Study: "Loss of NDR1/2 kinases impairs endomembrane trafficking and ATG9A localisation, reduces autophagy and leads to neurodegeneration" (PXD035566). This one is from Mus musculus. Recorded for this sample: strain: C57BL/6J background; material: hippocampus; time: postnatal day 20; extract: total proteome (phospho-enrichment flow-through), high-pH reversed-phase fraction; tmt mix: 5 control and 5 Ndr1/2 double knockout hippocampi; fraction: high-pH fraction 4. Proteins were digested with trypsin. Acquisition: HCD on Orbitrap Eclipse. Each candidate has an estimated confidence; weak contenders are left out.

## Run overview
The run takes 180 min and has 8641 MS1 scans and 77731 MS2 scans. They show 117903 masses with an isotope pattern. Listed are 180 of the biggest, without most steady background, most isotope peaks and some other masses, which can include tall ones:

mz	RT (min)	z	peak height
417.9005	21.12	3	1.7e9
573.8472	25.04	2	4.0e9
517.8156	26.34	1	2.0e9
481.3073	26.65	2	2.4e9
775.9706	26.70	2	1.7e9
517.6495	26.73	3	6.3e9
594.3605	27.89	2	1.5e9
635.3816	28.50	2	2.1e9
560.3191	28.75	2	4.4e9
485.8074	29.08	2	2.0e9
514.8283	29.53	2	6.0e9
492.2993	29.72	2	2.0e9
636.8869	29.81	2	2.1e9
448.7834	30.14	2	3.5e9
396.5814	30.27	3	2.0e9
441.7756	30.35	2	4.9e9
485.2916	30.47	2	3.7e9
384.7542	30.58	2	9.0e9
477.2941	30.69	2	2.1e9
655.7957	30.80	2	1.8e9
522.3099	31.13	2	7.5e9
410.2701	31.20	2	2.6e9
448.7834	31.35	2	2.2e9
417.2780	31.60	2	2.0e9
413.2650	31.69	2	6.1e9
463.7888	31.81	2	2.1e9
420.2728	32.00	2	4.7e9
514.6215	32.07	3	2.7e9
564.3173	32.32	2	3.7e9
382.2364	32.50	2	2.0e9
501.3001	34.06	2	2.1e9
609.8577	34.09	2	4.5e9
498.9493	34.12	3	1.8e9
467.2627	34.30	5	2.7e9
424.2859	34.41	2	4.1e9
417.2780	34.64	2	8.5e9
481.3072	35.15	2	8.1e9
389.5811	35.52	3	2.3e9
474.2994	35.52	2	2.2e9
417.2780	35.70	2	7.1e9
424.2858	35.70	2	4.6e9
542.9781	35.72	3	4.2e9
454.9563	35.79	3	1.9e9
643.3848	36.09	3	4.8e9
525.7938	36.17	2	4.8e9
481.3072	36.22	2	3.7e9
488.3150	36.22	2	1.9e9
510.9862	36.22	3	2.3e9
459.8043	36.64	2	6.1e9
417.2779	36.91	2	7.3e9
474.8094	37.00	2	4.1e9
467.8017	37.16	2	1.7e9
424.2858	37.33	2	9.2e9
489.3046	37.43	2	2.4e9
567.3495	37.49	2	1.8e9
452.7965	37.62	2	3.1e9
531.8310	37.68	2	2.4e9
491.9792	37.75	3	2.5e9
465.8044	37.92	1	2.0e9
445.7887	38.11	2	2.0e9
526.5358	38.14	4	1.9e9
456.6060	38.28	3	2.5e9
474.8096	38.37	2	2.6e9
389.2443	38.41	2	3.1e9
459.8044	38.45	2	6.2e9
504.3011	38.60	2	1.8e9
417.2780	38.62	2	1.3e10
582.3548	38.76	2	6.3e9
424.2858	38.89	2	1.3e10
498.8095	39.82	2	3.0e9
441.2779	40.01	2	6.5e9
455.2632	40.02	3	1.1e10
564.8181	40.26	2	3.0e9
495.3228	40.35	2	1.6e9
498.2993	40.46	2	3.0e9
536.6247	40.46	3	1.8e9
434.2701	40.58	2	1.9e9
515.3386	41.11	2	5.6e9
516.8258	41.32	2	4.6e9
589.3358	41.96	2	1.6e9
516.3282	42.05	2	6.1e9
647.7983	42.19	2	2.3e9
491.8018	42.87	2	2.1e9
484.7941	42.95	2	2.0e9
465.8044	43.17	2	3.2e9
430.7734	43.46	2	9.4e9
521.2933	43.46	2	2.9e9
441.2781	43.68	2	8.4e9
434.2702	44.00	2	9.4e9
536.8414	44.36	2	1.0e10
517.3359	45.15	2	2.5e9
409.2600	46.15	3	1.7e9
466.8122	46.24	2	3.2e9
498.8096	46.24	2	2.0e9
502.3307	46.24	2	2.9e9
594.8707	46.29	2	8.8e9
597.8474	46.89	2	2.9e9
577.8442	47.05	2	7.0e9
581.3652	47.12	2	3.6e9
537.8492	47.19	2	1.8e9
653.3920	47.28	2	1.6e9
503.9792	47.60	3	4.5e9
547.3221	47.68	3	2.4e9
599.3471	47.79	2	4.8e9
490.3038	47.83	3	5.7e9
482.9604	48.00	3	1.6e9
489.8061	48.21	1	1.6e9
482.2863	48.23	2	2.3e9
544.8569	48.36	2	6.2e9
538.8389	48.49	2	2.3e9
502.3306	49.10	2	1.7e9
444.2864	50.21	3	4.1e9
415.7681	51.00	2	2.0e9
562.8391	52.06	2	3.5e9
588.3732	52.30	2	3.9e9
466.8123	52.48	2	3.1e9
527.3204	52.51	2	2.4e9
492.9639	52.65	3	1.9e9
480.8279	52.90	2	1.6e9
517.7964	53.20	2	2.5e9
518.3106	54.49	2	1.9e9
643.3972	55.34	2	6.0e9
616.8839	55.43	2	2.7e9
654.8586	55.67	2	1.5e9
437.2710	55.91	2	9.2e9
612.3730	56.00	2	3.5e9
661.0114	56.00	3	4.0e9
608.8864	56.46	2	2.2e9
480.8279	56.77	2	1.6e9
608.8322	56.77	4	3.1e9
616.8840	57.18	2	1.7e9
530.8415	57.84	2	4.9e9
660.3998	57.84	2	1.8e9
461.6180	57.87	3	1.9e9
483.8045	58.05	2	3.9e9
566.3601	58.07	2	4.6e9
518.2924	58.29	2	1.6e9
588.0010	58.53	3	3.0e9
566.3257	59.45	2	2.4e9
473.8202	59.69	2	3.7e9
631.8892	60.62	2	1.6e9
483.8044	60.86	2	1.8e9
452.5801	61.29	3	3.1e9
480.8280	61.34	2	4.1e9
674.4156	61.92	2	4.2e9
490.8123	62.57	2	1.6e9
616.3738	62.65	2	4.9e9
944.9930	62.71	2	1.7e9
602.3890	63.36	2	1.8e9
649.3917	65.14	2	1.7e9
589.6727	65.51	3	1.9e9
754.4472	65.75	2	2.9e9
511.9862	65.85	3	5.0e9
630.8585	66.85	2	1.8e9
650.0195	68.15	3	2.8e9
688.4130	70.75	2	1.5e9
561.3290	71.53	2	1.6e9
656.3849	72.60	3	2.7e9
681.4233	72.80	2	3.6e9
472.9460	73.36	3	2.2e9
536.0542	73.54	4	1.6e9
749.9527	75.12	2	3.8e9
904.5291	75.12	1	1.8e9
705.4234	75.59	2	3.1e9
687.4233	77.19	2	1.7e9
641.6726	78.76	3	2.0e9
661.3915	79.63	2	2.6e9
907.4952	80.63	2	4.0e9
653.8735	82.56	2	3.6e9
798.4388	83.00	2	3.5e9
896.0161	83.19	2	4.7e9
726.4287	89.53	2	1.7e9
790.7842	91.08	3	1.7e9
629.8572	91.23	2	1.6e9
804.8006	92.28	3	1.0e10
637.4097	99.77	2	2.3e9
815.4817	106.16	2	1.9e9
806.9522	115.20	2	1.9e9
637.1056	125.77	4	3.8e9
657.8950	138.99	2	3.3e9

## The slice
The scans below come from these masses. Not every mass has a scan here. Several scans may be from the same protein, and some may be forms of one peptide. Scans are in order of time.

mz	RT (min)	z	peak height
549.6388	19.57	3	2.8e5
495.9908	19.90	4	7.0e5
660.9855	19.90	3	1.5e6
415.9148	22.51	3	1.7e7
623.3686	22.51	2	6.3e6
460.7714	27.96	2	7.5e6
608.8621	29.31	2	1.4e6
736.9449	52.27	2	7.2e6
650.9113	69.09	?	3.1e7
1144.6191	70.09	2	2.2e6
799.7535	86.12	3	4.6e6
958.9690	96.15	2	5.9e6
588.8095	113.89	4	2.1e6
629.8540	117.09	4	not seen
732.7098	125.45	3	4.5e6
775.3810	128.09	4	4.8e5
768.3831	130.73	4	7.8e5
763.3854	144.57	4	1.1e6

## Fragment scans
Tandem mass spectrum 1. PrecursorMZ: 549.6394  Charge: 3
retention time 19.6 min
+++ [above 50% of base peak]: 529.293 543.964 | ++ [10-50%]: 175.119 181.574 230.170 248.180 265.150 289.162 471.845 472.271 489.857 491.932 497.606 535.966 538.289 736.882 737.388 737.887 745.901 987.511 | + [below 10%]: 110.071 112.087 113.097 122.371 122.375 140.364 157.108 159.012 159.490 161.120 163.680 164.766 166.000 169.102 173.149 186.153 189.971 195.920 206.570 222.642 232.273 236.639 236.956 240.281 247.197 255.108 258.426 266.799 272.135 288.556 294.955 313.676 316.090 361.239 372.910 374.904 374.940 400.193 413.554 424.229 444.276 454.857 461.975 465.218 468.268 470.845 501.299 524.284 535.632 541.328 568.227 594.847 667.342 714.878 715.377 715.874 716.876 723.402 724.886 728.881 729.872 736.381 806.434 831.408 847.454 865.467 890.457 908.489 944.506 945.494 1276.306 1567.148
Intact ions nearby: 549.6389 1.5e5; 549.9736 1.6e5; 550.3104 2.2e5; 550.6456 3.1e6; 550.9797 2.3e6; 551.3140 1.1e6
Peak identities: y1 +R = 175.119; y2 +N = 289.162; b3 +[+229.1629]-GGQ = 472.271; b4 +G = 529.293; b6 +PP = 723.402; y1-H2O = 157.108; y2-NH3 = 272.135; y3-H2O = 400.193; a3 = 444.276; a4 = 501.299; precursor-NH3³⁺ = 543.964; imm. R-NH3 = 112.087; intact tag = 230.170
Interpretation: [+229.1629]-GGQGPPPPRRENR
Confidence: more likely than not

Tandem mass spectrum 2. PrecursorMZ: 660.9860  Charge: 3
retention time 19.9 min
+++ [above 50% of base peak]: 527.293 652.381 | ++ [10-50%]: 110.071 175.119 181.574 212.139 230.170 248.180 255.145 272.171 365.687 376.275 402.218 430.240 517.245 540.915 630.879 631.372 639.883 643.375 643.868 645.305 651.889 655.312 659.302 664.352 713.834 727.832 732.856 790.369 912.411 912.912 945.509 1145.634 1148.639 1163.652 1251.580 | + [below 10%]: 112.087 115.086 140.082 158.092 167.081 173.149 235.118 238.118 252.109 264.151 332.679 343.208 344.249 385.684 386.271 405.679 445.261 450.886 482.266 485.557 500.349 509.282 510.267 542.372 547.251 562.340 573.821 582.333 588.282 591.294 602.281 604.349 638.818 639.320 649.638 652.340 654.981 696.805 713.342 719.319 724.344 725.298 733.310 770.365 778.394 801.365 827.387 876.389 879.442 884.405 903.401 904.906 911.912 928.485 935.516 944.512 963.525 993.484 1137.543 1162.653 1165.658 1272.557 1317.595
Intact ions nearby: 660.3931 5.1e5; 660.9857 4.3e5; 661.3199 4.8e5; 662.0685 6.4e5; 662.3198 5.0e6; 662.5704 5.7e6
Peak identities: y1 +R = 175.119; y2 +P = 272.171; y3 +A = 343.208; y4 +S = 430.240; y5 +P = 527.293; y5²⁺ = 264.151; y6 +H = 664.352; y6²⁺ = 332.679; y7 +N = 778.394; y8 +T = 879.442; y10 +GG = 993.484; y12 +GS = 1137.543; y14 +GG = 1251.580; y16²⁺ +GR = 732.856; y17²⁺ +D = 790.369; b2 +[+229.1629]-GD = 402.218; b3 +D = 517.245; b5²⁺ +GR = 365.687; b12²⁺ = 602.281; b13 +N = 1317.595; b13²⁺ = 659.302; b14²⁺ +H = 727.832; y1-NH3 = 158.092; y2-NH3 = 255.145; y5-H2O = 509.282; y5-NH3 = 510.267; y16-NH3²⁺ = 724.344; b5-NH3 = 713.342; b6-NH3 = 770.365; b6-NH3²⁺ = 385.684; b7-NH3 = 827.387; b8-NH3 = 884.405; b14-NH3²⁺ = 719.319; precursor-H2O³⁺ = 654.981; precursor-NH3³⁺ = 655.312; HP internal = 235.118; NH internal = 252.109; imm. H = 110.071; imm. R-NH3 = 112.087; intact tag = 230.170
Interpretation: [+229.1629]-GDDGRGGGSGGTNHPSAPR
Confidence: almost certain

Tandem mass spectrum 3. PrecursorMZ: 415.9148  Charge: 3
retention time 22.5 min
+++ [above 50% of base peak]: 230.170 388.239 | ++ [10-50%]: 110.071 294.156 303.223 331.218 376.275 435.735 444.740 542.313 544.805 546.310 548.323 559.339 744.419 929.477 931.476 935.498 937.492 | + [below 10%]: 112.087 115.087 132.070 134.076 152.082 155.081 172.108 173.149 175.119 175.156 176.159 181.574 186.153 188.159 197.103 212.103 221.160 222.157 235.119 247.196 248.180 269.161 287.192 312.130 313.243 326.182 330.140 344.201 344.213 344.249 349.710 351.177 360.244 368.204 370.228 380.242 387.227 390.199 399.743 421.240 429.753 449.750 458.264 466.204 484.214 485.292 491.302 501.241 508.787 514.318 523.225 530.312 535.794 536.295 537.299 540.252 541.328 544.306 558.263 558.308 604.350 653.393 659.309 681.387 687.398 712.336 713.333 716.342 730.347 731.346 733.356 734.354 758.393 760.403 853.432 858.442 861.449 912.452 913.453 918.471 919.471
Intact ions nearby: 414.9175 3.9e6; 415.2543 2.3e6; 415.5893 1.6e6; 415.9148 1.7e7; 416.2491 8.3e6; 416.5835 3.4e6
Peak identities: y1 +K[+229.1629] = 376.275; y2 +D = 491.302; y3 +G = 548.323; y6²⁺ +PGR = 429.753; y7²⁺ +G = 458.264; b1 +[+229.1629]-T = 331.218; b2 +G = 388.239; b3 +P = 485.292; b4 +G = 542.313; b5²⁺ +R = 349.710; b7²⁺ +GD = 435.735; y3-H2O = 530.312; y4-NH3 = 687.398; y4-NH3²⁺ = 344.201; y5-NH3 = 744.419; y6-NH3²⁺ = 421.240; y7-NH3²⁺ = 449.750; b2-H2O = 370.228; b5-NH3 = 681.387; b7-NH3 = 853.432; a1 = 303.223; a2 = 360.244; a4 = 514.318; GPG internal = 212.103; GPGR internal = 368.204; imm. R-NH3 = 112.087; intact tag = 230.170
Interpretation: [+229.1629]-TGPGRGDK[+229.1629]
Confidence: almost certain

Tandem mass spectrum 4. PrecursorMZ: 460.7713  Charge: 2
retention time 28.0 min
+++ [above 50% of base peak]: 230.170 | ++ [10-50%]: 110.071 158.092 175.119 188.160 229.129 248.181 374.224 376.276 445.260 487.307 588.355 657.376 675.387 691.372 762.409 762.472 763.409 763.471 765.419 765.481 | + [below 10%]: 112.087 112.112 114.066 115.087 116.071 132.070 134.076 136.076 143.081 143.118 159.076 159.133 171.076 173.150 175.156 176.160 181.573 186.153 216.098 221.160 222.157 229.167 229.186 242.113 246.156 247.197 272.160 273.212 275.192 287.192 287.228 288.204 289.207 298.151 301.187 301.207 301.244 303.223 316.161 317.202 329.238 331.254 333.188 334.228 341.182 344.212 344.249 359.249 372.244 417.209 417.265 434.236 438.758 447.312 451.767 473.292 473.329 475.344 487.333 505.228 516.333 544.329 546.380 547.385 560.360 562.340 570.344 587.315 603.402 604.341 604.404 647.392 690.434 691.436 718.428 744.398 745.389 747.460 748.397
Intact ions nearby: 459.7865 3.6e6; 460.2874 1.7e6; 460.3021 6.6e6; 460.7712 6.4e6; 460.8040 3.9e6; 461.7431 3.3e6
Peak identities: y1 +R = 175.119; y2 +A = 246.156; y3 +S = 333.188; y4 +T = 434.236; y6 +GL = 604.341; b1 +[+229.1629]-S = 317.202; b2 +G = 374.224; b3 +L = 487.307; b4 +T = 588.355; b5 +S = 675.387; y1-NH3 = 158.092; y2-NH3 = 229.129; y3-NH3 = 316.161; y4-NH3 = 417.209; y6-NH3 = 587.315; b4-H2O = 570.344; b5-H2O = 657.376; a1 = 289.207; a4 = 560.360; a5 = 647.392; precursor-H2O²⁺ = 451.767; GLT internal = 272.160; imm. R-NH3 = 112.087; intact tag = 230.170
Interpretation: [+229.1629]-SGLTSAR
Confidence: almost certain

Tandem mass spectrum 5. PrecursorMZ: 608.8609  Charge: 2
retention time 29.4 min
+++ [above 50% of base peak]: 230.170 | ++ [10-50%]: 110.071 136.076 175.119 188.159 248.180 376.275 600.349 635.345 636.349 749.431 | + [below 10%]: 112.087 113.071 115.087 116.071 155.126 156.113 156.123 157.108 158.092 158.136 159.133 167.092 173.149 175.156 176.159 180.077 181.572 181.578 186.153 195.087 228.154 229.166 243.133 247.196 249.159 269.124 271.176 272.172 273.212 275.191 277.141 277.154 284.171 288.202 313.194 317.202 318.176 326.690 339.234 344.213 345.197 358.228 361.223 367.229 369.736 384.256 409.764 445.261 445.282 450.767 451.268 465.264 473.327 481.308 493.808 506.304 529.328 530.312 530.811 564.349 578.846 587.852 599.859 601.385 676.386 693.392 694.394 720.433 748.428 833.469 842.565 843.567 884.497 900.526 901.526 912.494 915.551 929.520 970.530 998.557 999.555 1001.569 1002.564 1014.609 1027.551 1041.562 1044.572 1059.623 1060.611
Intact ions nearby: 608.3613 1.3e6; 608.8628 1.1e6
Peak identities: y1 +R = 175.119; y2 +L = 288.202; y3 +Y = 451.268; y4 +L = 564.349; y5 +E = 693.392; b1 +[+229.1629]-H = 367.229; y1-H2O = 157.108; y1-NH3 = 158.092; y2-NH3 = 271.176; b2-NH3 = 506.304; b3-NH3 = 635.345; b4-NH3 = 748.428; a1 = 339.234; imm. H = 110.071; imm. R-NH3 = 112.087; imm. Y = 136.076; intact tag = 230.170; b3-NH3 13C = 636.349; y5 13C = 694.394; b4-NH3 13C = 749.431
Interpretation: [+229.1629]-HRELYLR isolated at M+1
Confidence: almost certain

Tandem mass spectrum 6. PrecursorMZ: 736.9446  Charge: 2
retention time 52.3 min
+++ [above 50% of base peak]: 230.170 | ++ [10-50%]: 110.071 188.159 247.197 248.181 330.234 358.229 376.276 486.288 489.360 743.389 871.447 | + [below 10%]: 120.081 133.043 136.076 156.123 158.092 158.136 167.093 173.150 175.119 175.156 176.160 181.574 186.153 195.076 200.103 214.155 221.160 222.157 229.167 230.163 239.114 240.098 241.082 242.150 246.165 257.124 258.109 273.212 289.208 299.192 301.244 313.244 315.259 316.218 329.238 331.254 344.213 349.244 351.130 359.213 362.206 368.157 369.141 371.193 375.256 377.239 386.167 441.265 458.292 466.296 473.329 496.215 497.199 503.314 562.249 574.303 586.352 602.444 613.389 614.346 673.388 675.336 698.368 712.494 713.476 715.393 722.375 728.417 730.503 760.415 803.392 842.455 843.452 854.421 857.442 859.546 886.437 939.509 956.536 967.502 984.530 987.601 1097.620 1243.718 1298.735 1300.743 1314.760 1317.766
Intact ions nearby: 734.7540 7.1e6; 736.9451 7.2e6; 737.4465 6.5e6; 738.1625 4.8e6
Peak identities: y1 +K[+229.1629] = 376.276; y2 +L = 489.360; y3 +L = 602.444; y4 +Q = 730.503; y5 +E = 859.546; y6 +Q = 987.601; b1 +[+229.1629]-Q = 358.229; b2 +Q = 486.288; b3 +Q = 614.346; b4 +E = 743.389; b5 +Q = 871.447; b6 +L = 984.530; b7 +L = 1097.620; y4-H2O = 712.494; y4-NH3 = 713.476; b5-NH3 = 854.421; b6-NH3 = 967.502; a1 = 330.234; a2 = 458.292; a3 = 586.352; a4 = 715.393; a5 = 843.452; a6 = 956.536; QQE-H2O internal = 368.157; EQL internal = 371.193; QQE internal = 386.167; intact tag = 230.170
Interpretation: [+229.1629]-QQQEQLLK[+229.1629]
Confidence: almost certain

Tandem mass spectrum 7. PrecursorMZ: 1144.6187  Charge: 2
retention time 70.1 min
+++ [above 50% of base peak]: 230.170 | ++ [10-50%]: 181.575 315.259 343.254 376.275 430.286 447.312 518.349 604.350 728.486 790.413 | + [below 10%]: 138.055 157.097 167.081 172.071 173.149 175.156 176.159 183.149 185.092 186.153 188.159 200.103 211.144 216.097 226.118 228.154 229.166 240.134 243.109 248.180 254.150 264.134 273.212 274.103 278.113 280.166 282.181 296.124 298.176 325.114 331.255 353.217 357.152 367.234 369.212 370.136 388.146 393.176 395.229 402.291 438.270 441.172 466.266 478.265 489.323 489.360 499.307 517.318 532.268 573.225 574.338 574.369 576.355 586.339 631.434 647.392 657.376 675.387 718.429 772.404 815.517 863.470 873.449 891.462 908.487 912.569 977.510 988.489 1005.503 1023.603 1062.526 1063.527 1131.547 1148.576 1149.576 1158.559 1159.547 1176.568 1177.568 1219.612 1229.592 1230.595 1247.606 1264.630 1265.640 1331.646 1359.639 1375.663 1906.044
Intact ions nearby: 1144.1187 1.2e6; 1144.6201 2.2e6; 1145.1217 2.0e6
Peak identities: y1 +K[+229.1629] = 376.275; y2 +A = 447.312; y3 +A = 518.349; y4 +L = 631.434; y5 +P = 728.486; y6 +S = 815.517; y7 +P = 912.569; b1 +[+229.1629]-L = 343.254; b2 +S = 430.286; b3 +S = 517.318; b4 +S = 604.350; b5 +A = 675.387; b6 +D = 790.413; b7 +T = 891.462; b8 +N = 1005.503; b9 +G = 1062.526; b10 +N = 1176.568; b11 +A = 1247.606; b12 +Q = 1375.663; y8-NH3 = 1023.603; b3-H2O = 499.307; b4-H2O = 586.339; b5-H2O = 657.376; b6-H2O = 772.404; b7-H2O = 873.449; b10-H2O = 1158.559; b10-NH3 = 1159.547; b11-H2O = 1229.592; a1 = 315.259; a2 = 402.291; a3 = 489.323; a4 = 576.355; a5 = 647.392; a7 = 863.470; a8 = 977.510; a10 = 1148.576; a11 = 1219.612; PS-CO internal = 157.097; PS-H2O internal = 167.081; NG internal = 172.071; PL-CO internal = 183.149; PS internal = 185.092; AQ internal = 200.103; PL internal = 211.144; TN internal = 216.097; QP internal = 226.118; GNA internal = 243.109; SAD internal = 274.103; SPL-H2O internal = 280.166; PLA internal = 282.181; SPL internal = 298.176; PLAA internal = 353.217; NGNA internal = 357.152; SPLA internal = 369.212; DTNG internal = 388.146; PSPL internal = 395.229; PSPLA internal = 466.266; intact tag = 230.170; b9 13C = 1063.527; a10 13C = 1149.576; b10 13C = 1177.568; b11-H2O 13C = 1230.595
Interpretation: [+229.1629]-LSSSADTNGNAQPSPLAAK[+229.1629] isolated at M+1
Confidence: almost certain

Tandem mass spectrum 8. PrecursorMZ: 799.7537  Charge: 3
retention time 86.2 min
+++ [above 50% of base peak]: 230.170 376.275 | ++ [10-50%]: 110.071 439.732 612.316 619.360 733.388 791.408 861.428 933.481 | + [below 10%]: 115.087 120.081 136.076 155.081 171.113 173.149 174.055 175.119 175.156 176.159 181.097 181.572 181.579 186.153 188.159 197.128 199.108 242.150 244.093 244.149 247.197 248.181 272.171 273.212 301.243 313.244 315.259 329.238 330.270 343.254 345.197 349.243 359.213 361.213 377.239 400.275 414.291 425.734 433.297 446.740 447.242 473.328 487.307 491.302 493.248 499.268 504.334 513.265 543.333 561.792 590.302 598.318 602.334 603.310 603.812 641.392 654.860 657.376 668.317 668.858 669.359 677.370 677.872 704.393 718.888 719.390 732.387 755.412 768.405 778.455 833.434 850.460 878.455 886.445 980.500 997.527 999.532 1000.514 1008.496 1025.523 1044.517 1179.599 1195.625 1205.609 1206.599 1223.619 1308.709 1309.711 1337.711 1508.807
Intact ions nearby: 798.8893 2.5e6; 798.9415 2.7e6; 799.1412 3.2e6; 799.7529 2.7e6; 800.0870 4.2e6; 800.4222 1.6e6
Peak identities: y1 +K[+229.1629] = 376.275; y2 +D = 491.302; y3 +Q = 619.360; y5 +GD = 791.408; y7 +AA = 933.481; b1 +[+229.1629]-F = 377.239; b5 = 878.455; b5²⁺ = 439.732; b6 +F = 1025.523; b6²⁺ = 513.265; b7²⁺ +P = 561.792; b8 +T = 1223.619; b8²⁺ = 612.316; b9²⁺ +L = 668.858; b11²⁺ +QA = 768.405; y3-NH3 = 602.334; y8-NH3 = 1044.517; b4-NH3 = 732.387; b5-NH3 = 861.428; b6-NH3 = 1008.496; b8-H2O = 1205.609; b8-NH3 = 1206.599; b8-H2O²⁺ = 603.310; a1 = 349.243; a5 = 850.460; a6 = 997.527; a8 = 1195.625; AGD internal = 244.093; imm. F = 120.081; intact tag = 230.170; b9²⁺ 13C = 669.359
Interpretation: [+229.1629]-FSREEFPTLQAAGDQDK[+229.1629]
Confidence: almost certain

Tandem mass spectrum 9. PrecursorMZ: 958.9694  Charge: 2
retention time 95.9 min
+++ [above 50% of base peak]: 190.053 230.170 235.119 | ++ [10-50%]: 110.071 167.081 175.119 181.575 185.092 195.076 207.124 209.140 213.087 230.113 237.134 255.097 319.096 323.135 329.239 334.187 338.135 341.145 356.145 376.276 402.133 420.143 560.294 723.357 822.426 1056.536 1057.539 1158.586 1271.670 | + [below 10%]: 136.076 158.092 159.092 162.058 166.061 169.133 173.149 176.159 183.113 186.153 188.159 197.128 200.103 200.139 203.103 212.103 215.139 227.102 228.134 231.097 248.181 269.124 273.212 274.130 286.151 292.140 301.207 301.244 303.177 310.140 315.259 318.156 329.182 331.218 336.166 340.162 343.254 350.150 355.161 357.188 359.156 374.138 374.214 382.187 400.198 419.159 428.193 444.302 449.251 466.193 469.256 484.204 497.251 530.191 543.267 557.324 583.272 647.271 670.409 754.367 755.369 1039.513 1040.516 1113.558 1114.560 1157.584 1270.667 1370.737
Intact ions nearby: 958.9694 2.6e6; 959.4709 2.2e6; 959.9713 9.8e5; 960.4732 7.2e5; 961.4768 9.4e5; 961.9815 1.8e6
Peak identities: y1 +R = 175.119; y2 +Q = 303.177; y3 +A = 374.214; y4 +W = 560.294; y5 +Y = 723.357; y6 +V = 822.426; y8 +PH = 1056.536; y9 +T = 1157.584; y10 +L = 1270.667; b1 +[+42.0106]-M[+15.9949] = 190.053; b2 +E = 319.096; b3 +T = 420.143; b5 +QV = 647.271; y1-NH3 = 158.092; y2-NH3 = 286.151; y3-NH3 = 357.188; y4-NH3 = 543.267; y8-NH3 = 1039.513; b2-CH4SO = 255.097; b3-CH4SO = 356.145; b3-H2O = 402.133; b4-CH4SO = 484.204; b4-H2O = 530.191; b5-CH4SO = 583.272; a1 = 162.058; TPH-H2O internal = 318.156; TQV internal = 329.182; PHV internal = 334.187; TPH internal = 336.166; ETQ-H2O internal = 341.145; ETQ internal = 359.156; HVY internal = 400.198; LTPH internal = 449.251; PHVY internal = 497.251; PHVYWA internal = 754.367; imm. H = 110.071; imm. Y = 136.076; imm. W = 159.092; y8-NH3 13C = 1040.516
Interpretation: [+42.0106]-M[+15.9949]ETQVLTPHVYWAQR
Confidence: almost certain

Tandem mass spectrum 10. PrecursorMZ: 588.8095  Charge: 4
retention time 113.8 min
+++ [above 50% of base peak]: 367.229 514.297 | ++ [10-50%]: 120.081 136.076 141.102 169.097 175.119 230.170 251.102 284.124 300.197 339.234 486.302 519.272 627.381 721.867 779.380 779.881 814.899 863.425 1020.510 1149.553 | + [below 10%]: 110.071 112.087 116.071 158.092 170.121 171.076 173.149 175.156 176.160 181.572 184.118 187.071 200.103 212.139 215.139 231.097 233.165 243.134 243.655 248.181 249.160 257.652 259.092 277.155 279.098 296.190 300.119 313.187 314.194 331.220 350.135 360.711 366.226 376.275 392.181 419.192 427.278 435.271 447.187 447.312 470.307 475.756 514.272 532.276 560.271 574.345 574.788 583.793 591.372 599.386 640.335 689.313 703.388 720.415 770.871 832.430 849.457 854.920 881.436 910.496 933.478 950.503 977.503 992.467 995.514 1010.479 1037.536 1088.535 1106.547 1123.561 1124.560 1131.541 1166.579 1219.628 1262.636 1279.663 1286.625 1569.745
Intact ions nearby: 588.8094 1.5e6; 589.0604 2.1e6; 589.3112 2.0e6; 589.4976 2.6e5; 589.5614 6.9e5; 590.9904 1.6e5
Peak identities: y1 +R = 175.119; y2 +R = 331.220; y4 +FI = 591.372; y4²⁺ = 296.190; y5 +E = 720.415; y5²⁺ = 360.711; y6 +E = 849.457; y7 +T = 950.503; y7²⁺ = 475.756; y8 +S = 1037.536; y8²⁺ = 519.272; y9 +E = 1166.579; y9²⁺ = 583.793; y10 +L = 1279.663; y10²⁺ = 640.335; y11²⁺ +Y = 721.867; y12²⁺ +D = 779.380; y13²⁺ +A = 814.899; y14²⁺ +P = 863.425; b1 +[+229.1629]-H = 367.229; b1²⁺ = 184.118; b2 +F = 514.297; b2²⁺ = 257.652; b3 +I = 627.381; b3²⁺ = 314.194; b6 +PAD = 910.496; b13²⁺ = 881.436; y1-NH3 = 158.092; y3-NH3 = 427.278; y4-NH3 = 574.345; y5-NH3 = 703.388; y6-NH3 = 832.430; y7-NH3 = 933.478; y8-NH3 = 1020.510; y9-NH3 = 1149.553; y9-H2O²⁺ = 574.788; y10-NH3 = 1262.636; y12-NH3²⁺ = 770.871; y14-NH3²⁺ = 854.920; a1 = 339.234; a2 = 486.302; a3 = 599.386; PA-CO internal = 141.102; PA internal = 169.097; AD internal = 187.071; LE-CO internal = 215.139; TE internal = 231.097; LE internal = 243.134; YL-CO internal = 249.160; DY-CO internal = 251.102; EE internal = 259.092; YL internal = 277.155; DY internal = 279.098; PAD internal = 284.124; ADY internal = 350.135; DYL internal = 392.181; PADY internal = 447.187; PADYL internal = 560.271; PADYLE internal = 689.313; imm. H = 110.071; imm. R-NH3 = 112.087; imm. F = 120.081; imm. Y = 136.076; intact tag = 230.170; y12²⁺ 13C = 779.881
Interpretation: [+229.1629]-HFIPADYLESTEEFIRR
Confidence: almost certain

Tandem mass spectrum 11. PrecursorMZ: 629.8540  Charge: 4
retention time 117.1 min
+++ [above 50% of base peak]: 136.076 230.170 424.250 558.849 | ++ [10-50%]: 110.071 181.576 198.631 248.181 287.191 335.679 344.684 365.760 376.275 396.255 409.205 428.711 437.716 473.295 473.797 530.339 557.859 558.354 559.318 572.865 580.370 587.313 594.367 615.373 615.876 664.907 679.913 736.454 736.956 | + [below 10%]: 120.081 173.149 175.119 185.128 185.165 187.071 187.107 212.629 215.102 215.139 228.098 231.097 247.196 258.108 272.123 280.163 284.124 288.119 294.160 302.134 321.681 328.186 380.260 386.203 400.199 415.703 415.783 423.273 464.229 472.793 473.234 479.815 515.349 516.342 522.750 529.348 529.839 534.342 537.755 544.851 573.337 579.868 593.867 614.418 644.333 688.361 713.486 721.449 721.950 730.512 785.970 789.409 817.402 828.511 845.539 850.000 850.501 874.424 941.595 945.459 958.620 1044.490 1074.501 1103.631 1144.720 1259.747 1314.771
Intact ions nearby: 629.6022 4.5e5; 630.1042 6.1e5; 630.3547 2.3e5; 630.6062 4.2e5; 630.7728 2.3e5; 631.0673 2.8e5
Peak identities: none made
Interpretation: no peptide assigned

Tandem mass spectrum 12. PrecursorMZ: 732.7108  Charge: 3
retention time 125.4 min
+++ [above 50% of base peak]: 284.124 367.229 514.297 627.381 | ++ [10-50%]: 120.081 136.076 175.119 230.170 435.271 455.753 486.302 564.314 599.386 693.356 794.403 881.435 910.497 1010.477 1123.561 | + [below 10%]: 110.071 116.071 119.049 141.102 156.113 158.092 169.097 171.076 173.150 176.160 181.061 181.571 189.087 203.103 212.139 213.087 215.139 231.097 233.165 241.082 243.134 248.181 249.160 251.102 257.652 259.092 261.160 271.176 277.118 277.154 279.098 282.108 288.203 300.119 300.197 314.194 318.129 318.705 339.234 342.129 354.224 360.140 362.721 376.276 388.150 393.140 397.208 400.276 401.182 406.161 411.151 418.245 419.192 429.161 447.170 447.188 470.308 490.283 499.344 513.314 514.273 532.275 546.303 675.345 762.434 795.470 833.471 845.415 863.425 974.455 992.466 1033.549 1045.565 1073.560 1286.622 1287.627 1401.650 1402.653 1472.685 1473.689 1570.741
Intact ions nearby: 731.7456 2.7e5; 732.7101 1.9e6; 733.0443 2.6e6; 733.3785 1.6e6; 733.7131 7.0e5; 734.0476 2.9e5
Compared with scan 10, the neutral mass is about 156.10 Da lighter. Shared peaks include scan 10's b1, b2, b2²⁺, b3, b3²⁺, b6 and y1. Shifted by that mass: that scan's y4 to 435.271 (y3 here), y5 to 564.314 (y4 here), y6 to 693.356 (y5 here), y7 to 794.403 (y6 here), y8 to 881.435 (y7 here).
Peak identities: y1 +R = 175.119; y2 +I = 288.203; y3 +F = 435.271; y4 +E = 564.314; y5 +E = 693.356; y6 +T = 794.403; y7 +S = 881.435; y8 +E = 1010.477; y9 +L = 1123.561; y10 +Y = 1286.622; y11 +D = 1401.650; y12 +A = 1472.685; b1 +[+229.1629]-H = 367.229; b2 +F = 514.297; b2²⁺ = 257.652; b3 +I = 627.381; b3²⁺ = 314.194; b4²⁺ +P = 362.721; b5 +A = 795.470; b6 +D = 910.497; b6²⁺ = 455.753; b7 +Y = 1073.560; y1-NH3 = 158.092; y2-NH3 = 271.176; y3-NH3 = 418.245; y4-H2O = 546.303; y5-H2O = 675.345; y7-H2O = 863.425; y8-H2O = 992.466; a1 = 339.234; a2 = 486.302; a3 = 599.386; a7 = 1045.565; PA-CO internal = 141.102; PA internal = 169.097; ST-H2O internal = 171.076; ST internal = 189.087; TE-CO internal = 203.103; TE-H2O internal = 213.087; LE-CO internal = 215.139; TE internal = 231.097; FI-CO internal = 233.165; EE-H2O internal = 241.082; LE internal = 243.134; YL-CO internal = 249.160; DY-CO internal = 251.102; EE internal = 259.092; FI internal = 261.160; EF internal = 277.118; YL internal = 277.154; DY internal = 279.098; PAD internal = 284.124; EST-H2O internal = 300.119; EST internal = 318.129; TEE-H2O internal = 342.129; TEE internal = 360.140; EEF-H2O internal = 388.150; IPAD internal = 397.208; EEF internal = 406.161; ESTE internal = 447.170; PADY internal = 447.188; imm. H = 110.071; imm. F = 120.081; imm. Y = 136.076; intact tag = 230.170; y10 13C = 1287.627; y11 13C = 1402.653; y12 13C = 1473.689
Interpretation: [+229.1629]-HFIPADYLESTEEFIR
Confidence: almost certain

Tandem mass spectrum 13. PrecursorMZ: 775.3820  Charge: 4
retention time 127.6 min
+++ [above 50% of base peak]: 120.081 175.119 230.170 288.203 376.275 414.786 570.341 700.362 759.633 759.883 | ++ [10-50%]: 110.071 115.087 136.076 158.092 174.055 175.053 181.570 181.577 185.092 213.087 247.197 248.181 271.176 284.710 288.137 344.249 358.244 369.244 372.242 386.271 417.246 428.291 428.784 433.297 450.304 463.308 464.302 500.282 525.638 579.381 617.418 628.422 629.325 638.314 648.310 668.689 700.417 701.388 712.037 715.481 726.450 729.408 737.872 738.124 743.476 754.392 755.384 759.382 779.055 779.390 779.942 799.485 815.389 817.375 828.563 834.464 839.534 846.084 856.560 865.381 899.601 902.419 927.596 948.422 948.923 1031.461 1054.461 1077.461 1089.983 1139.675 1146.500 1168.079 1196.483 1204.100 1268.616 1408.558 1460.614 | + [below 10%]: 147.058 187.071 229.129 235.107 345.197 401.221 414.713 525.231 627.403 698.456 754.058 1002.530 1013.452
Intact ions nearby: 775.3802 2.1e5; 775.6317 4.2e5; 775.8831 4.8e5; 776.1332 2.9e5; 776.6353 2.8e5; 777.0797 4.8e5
Peak identities: y1 +R = 175.119; y2 +L = 288.203; y3 +E = 417.246; b1 +[+229.1629]-R = 386.271; b4 +PLF = 743.476; b4²⁺ = 372.242; b5 +L = 856.560; b5²⁺ = 428.784; b6 +A = 927.596; b6²⁺ = 464.302; b8 +PD = 1139.675; b8²⁺ = 570.341; b10²⁺ +FD = 701.388; b14²⁺ = 1002.530; b14³⁺ = 668.689; b17²⁺ +ESD = 1168.079; b17³⁺ = 779.055; y1-NH3 = 158.092; y2-NH3 = 271.176; y4-CH4SO = 500.282; y5-CH4SO = 629.325; y6-CH4SO = 700.362; y7-CH4SO = 815.389; y8-CH4SO = 902.419; y9-CH4SO = 1031.461; b3-NH3 = 579.381; b4-NH3 = 726.450; b5-NH3 = 839.534; a4 = 715.481; a5 = 828.563; a6 = 899.601; precursor-CH4SO⁴⁺ = 759.382; imm. F = 120.081; intact tag = 230.170; b17³⁺ 13C = 779.390
Interpretation: [+229.1629]-RPLFLAPDFDRW[+31.9898]LDESDAEM[+15.9949]ELR
Confidence: highly likely

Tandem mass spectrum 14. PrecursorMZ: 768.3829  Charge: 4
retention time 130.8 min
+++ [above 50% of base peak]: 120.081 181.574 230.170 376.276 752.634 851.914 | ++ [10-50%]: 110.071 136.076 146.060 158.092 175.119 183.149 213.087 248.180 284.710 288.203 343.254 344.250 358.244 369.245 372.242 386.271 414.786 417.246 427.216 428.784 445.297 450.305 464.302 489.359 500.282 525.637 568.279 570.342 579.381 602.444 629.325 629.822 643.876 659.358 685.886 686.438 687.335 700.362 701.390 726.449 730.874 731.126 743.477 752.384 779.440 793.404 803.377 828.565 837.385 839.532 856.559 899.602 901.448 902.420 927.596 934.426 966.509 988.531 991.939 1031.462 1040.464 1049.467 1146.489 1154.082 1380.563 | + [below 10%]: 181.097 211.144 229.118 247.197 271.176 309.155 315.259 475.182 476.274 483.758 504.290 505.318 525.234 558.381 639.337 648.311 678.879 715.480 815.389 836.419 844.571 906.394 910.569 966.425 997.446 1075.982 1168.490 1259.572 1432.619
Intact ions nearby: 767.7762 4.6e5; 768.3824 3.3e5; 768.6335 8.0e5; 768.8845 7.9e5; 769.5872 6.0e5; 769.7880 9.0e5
Compared with scan 13, this peptide measures about 28.00 Da lighter. Shared peaks include that scan's b5²⁺, b6, b6²⁺, b8²⁺, b10²⁺, y1, y2 and y3. Shifted by that mass, divided by the ion's charge: that scan's b14²⁺ to 988.531, b14³⁺ to 659.358, b17²⁺ to 1154.082.
Peak identities: y1 +R = 175.119; y2 +L = 288.203; y3 +E = 417.246; y8 = 966.425; b1 +[+229.1629]-R = 386.271; b4 +PLF = 743.477; b4²⁺ = 372.242; b5 +L = 856.559; b5²⁺ = 428.784; b6 +A = 927.596; b6²⁺ = 464.302; b8²⁺ +PD = 570.342; b9²⁺ +F = 643.876; b10²⁺ +D = 701.390; b11²⁺ +R = 779.440; b14²⁺ +W[+3.9949]LD = 988.531; b14³⁺ = 659.358; b17²⁺ +ESD = 1154.082; b18³⁺ +A = 793.404; b19³⁺ +E = 836.419; y1-NH3 = 158.092; y2-NH3 = 271.176; y4-CH4SO = 500.282; y5-CH4SO = 629.325; y6-CH4SO = 700.362; y7-CH4SO = 815.389; y8-CH4SO = 902.420; y9-CH4SO = 1031.462; y10-CH4SO = 1146.489; y11-CH4SO = 1259.572; b3-NH3 = 579.381; b4-NH3 = 726.449; b5-NH3 = 839.532; b6-NH3 = 910.569; a4 = 715.480; a5 = 828.565; a6 = 899.602; precursor-CH4SO⁴⁺ = 752.384; PDFD internal = 475.182; imm. F = 120.081; intact tag = 230.170; precursor-CH4SO⁴⁺ 13C = 752.634
Interpretation: [+229.1629]-RPLFLAPDFDRW[+3.9949]LDESDAEM[+15.9949]ELR
Confidence: highly likely

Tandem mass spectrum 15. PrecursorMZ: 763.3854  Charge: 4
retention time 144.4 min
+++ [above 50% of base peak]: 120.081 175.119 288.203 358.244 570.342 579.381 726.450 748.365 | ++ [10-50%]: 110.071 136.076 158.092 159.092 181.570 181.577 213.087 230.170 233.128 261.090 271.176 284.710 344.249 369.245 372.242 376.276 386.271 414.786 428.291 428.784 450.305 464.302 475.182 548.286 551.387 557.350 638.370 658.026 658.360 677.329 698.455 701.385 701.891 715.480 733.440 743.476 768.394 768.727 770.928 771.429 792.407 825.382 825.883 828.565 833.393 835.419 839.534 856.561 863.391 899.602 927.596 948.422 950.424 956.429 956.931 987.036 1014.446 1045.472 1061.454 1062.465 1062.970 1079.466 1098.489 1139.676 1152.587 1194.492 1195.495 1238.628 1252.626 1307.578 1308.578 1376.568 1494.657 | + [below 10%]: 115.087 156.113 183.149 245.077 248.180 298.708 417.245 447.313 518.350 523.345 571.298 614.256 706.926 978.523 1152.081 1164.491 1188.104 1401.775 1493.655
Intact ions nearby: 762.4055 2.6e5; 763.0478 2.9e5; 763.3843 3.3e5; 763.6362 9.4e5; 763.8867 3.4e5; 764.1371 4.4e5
Compared with scan 14, this peptide measures about 19.99 Da lighter. Recurring here: scan 14's b5²⁺, b6, b6²⁺, b8²⁺, b10²⁺, y1, y2 and y3.
Peak identities: y1 +R = 175.119; y2 +L = 288.203; y3 +E = 417.245; y4 +M = 548.286; y5 +E = 677.329; y6 +A = 748.365; y7 +D = 863.391; y8 +S = 950.424; y9 +E = 1079.466; y10 +D = 1194.492; y11 +L = 1307.578; y12 +W = 1493.655; y13²⁺ +R = 825.382; y15²⁺ +FD = 956.429; y17²⁺ +PD = 1062.465; b1 +[+229.1629]-R = 386.271; b3²⁺ +PL = 298.708; b4 +F = 743.476; b4²⁺ = 372.242; b5 +L = 856.561; b5²⁺ = 428.784; b6 +A = 927.596; b6²⁺ = 464.302; b8 +PD = 1139.676; b8²⁺ = 570.342; b10 +FD = 1401.775; b10²⁺ = 701.385; b14³⁺ = 658.026; b17²⁺ +ESD = 1152.081; b17³⁺ = 768.394; y1-NH3 = 158.092; y2-NH3 = 271.176; y9-H2O = 1061.454; b3-NH3 = 579.381; b4-NH3 = 726.450; b5-NH3 = 839.534; b11-NH3²⁺ = 770.928; a4 = 715.480; a5 = 828.565; a6 = 899.602; PD internal = 213.087; DE internal = 245.077; EM internal = 261.090; PDFD internal = 475.182; DRWL internal = 571.298; imm. F = 120.081; imm. W = 159.092; intact tag = 230.170; b10²⁺ 13C = 701.891; b11-NH3²⁺ 13C = 771.429; y13²⁺ 13C = 825.883; y15²⁺ 13C = 956.931; y17²⁺ 13C = 1062.970; y10 13C = 1195.495; y11 13C = 1308.578; y12 13C = 1494.657
Interpretation: [+229.1629]-RPLFLAPDFDRWLDESDAEMELR
Confidence: almost certain

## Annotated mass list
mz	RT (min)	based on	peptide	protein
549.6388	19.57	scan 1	[+229.1629]-GGQGPPPPRRENR (uncertain)	Prrc2a, if the peptide is right
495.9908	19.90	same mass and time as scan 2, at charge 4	[+229.1629]-GDDGRGGGSGGTNHPSAPR	Prrc2a
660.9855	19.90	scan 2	[+229.1629]-GDDGRGGGSGGTNHPSAPR	Prrc2a
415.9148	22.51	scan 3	[+229.1629]-TGPGRGDK[+229.1629]	Prrc2a
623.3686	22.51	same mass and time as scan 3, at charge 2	[+229.1629]-TGPGRGDK[+229.1629]	Prrc2a
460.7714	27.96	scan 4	[+229.1629]-SGLTSAR	Sorbs1
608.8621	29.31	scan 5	[+229.1629]-HRELYLR isolated at M+1	Hacd3
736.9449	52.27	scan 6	[+229.1629]-QQQEQLLK[+229.1629]	Prrc2a
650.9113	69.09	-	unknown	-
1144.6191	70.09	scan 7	[+229.1629]-LSSSADTNGNAQPSPLAAK[+229.1629] isolated at M+1	Sorbs1
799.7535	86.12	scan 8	[+229.1629]-FSREEFPTLQAAGDQDK[+229.1629]	Prrc2a
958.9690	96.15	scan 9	[+42.0106]-M[+15.9949]ETQVLTPHVYWAQR	Hacd3
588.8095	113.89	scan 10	[+229.1629]-HFIPADYLESTEEFIRR	Sorbs1
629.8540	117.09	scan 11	unknown	-
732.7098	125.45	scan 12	[+229.1629]-HFIPADYLESTEEFIR	Sorbs1
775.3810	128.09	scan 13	[+229.1629]-RPLFLAPDFDRW[+31.9898]LDESDAEM[+15.9949]ELR	Hacd3
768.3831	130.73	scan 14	[+229.1629]-RPLFLAPDFDRW[+3.9949]LDESDAEM[+15.9949]ELR	Hacd3
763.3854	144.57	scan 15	[+229.1629]-RPLFLAPDFDRWLDESDAEMELR	Hacd3

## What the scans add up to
- Scans 2, 3, 6 and 8: 4 peptides of Protein PRRC2A (Prrc2a, Q7TSC1). These scans cover residues 165-181, 649-656, 1060-1078 and 1419-1426 of its 2158 residues. Scan 1 may belong here too.
- Scans 4, 7, 10 and 12: 4 peptides of Sorbin and SH3 domain-containing protein 1 (Sorbs1, Q62417). These scans cover residues 83-101, 715-721 and 972-988 of its 1290 residues.
- Scans 5, 9, 13, 14 and 15: 3 peptides of Very-long-chain (3R)-3-hydroxyacyl-CoA dehydratase 3 (Hacd3, Q8K2C9). These scans cover residues 1-22 and 99-121 of its 362 residues.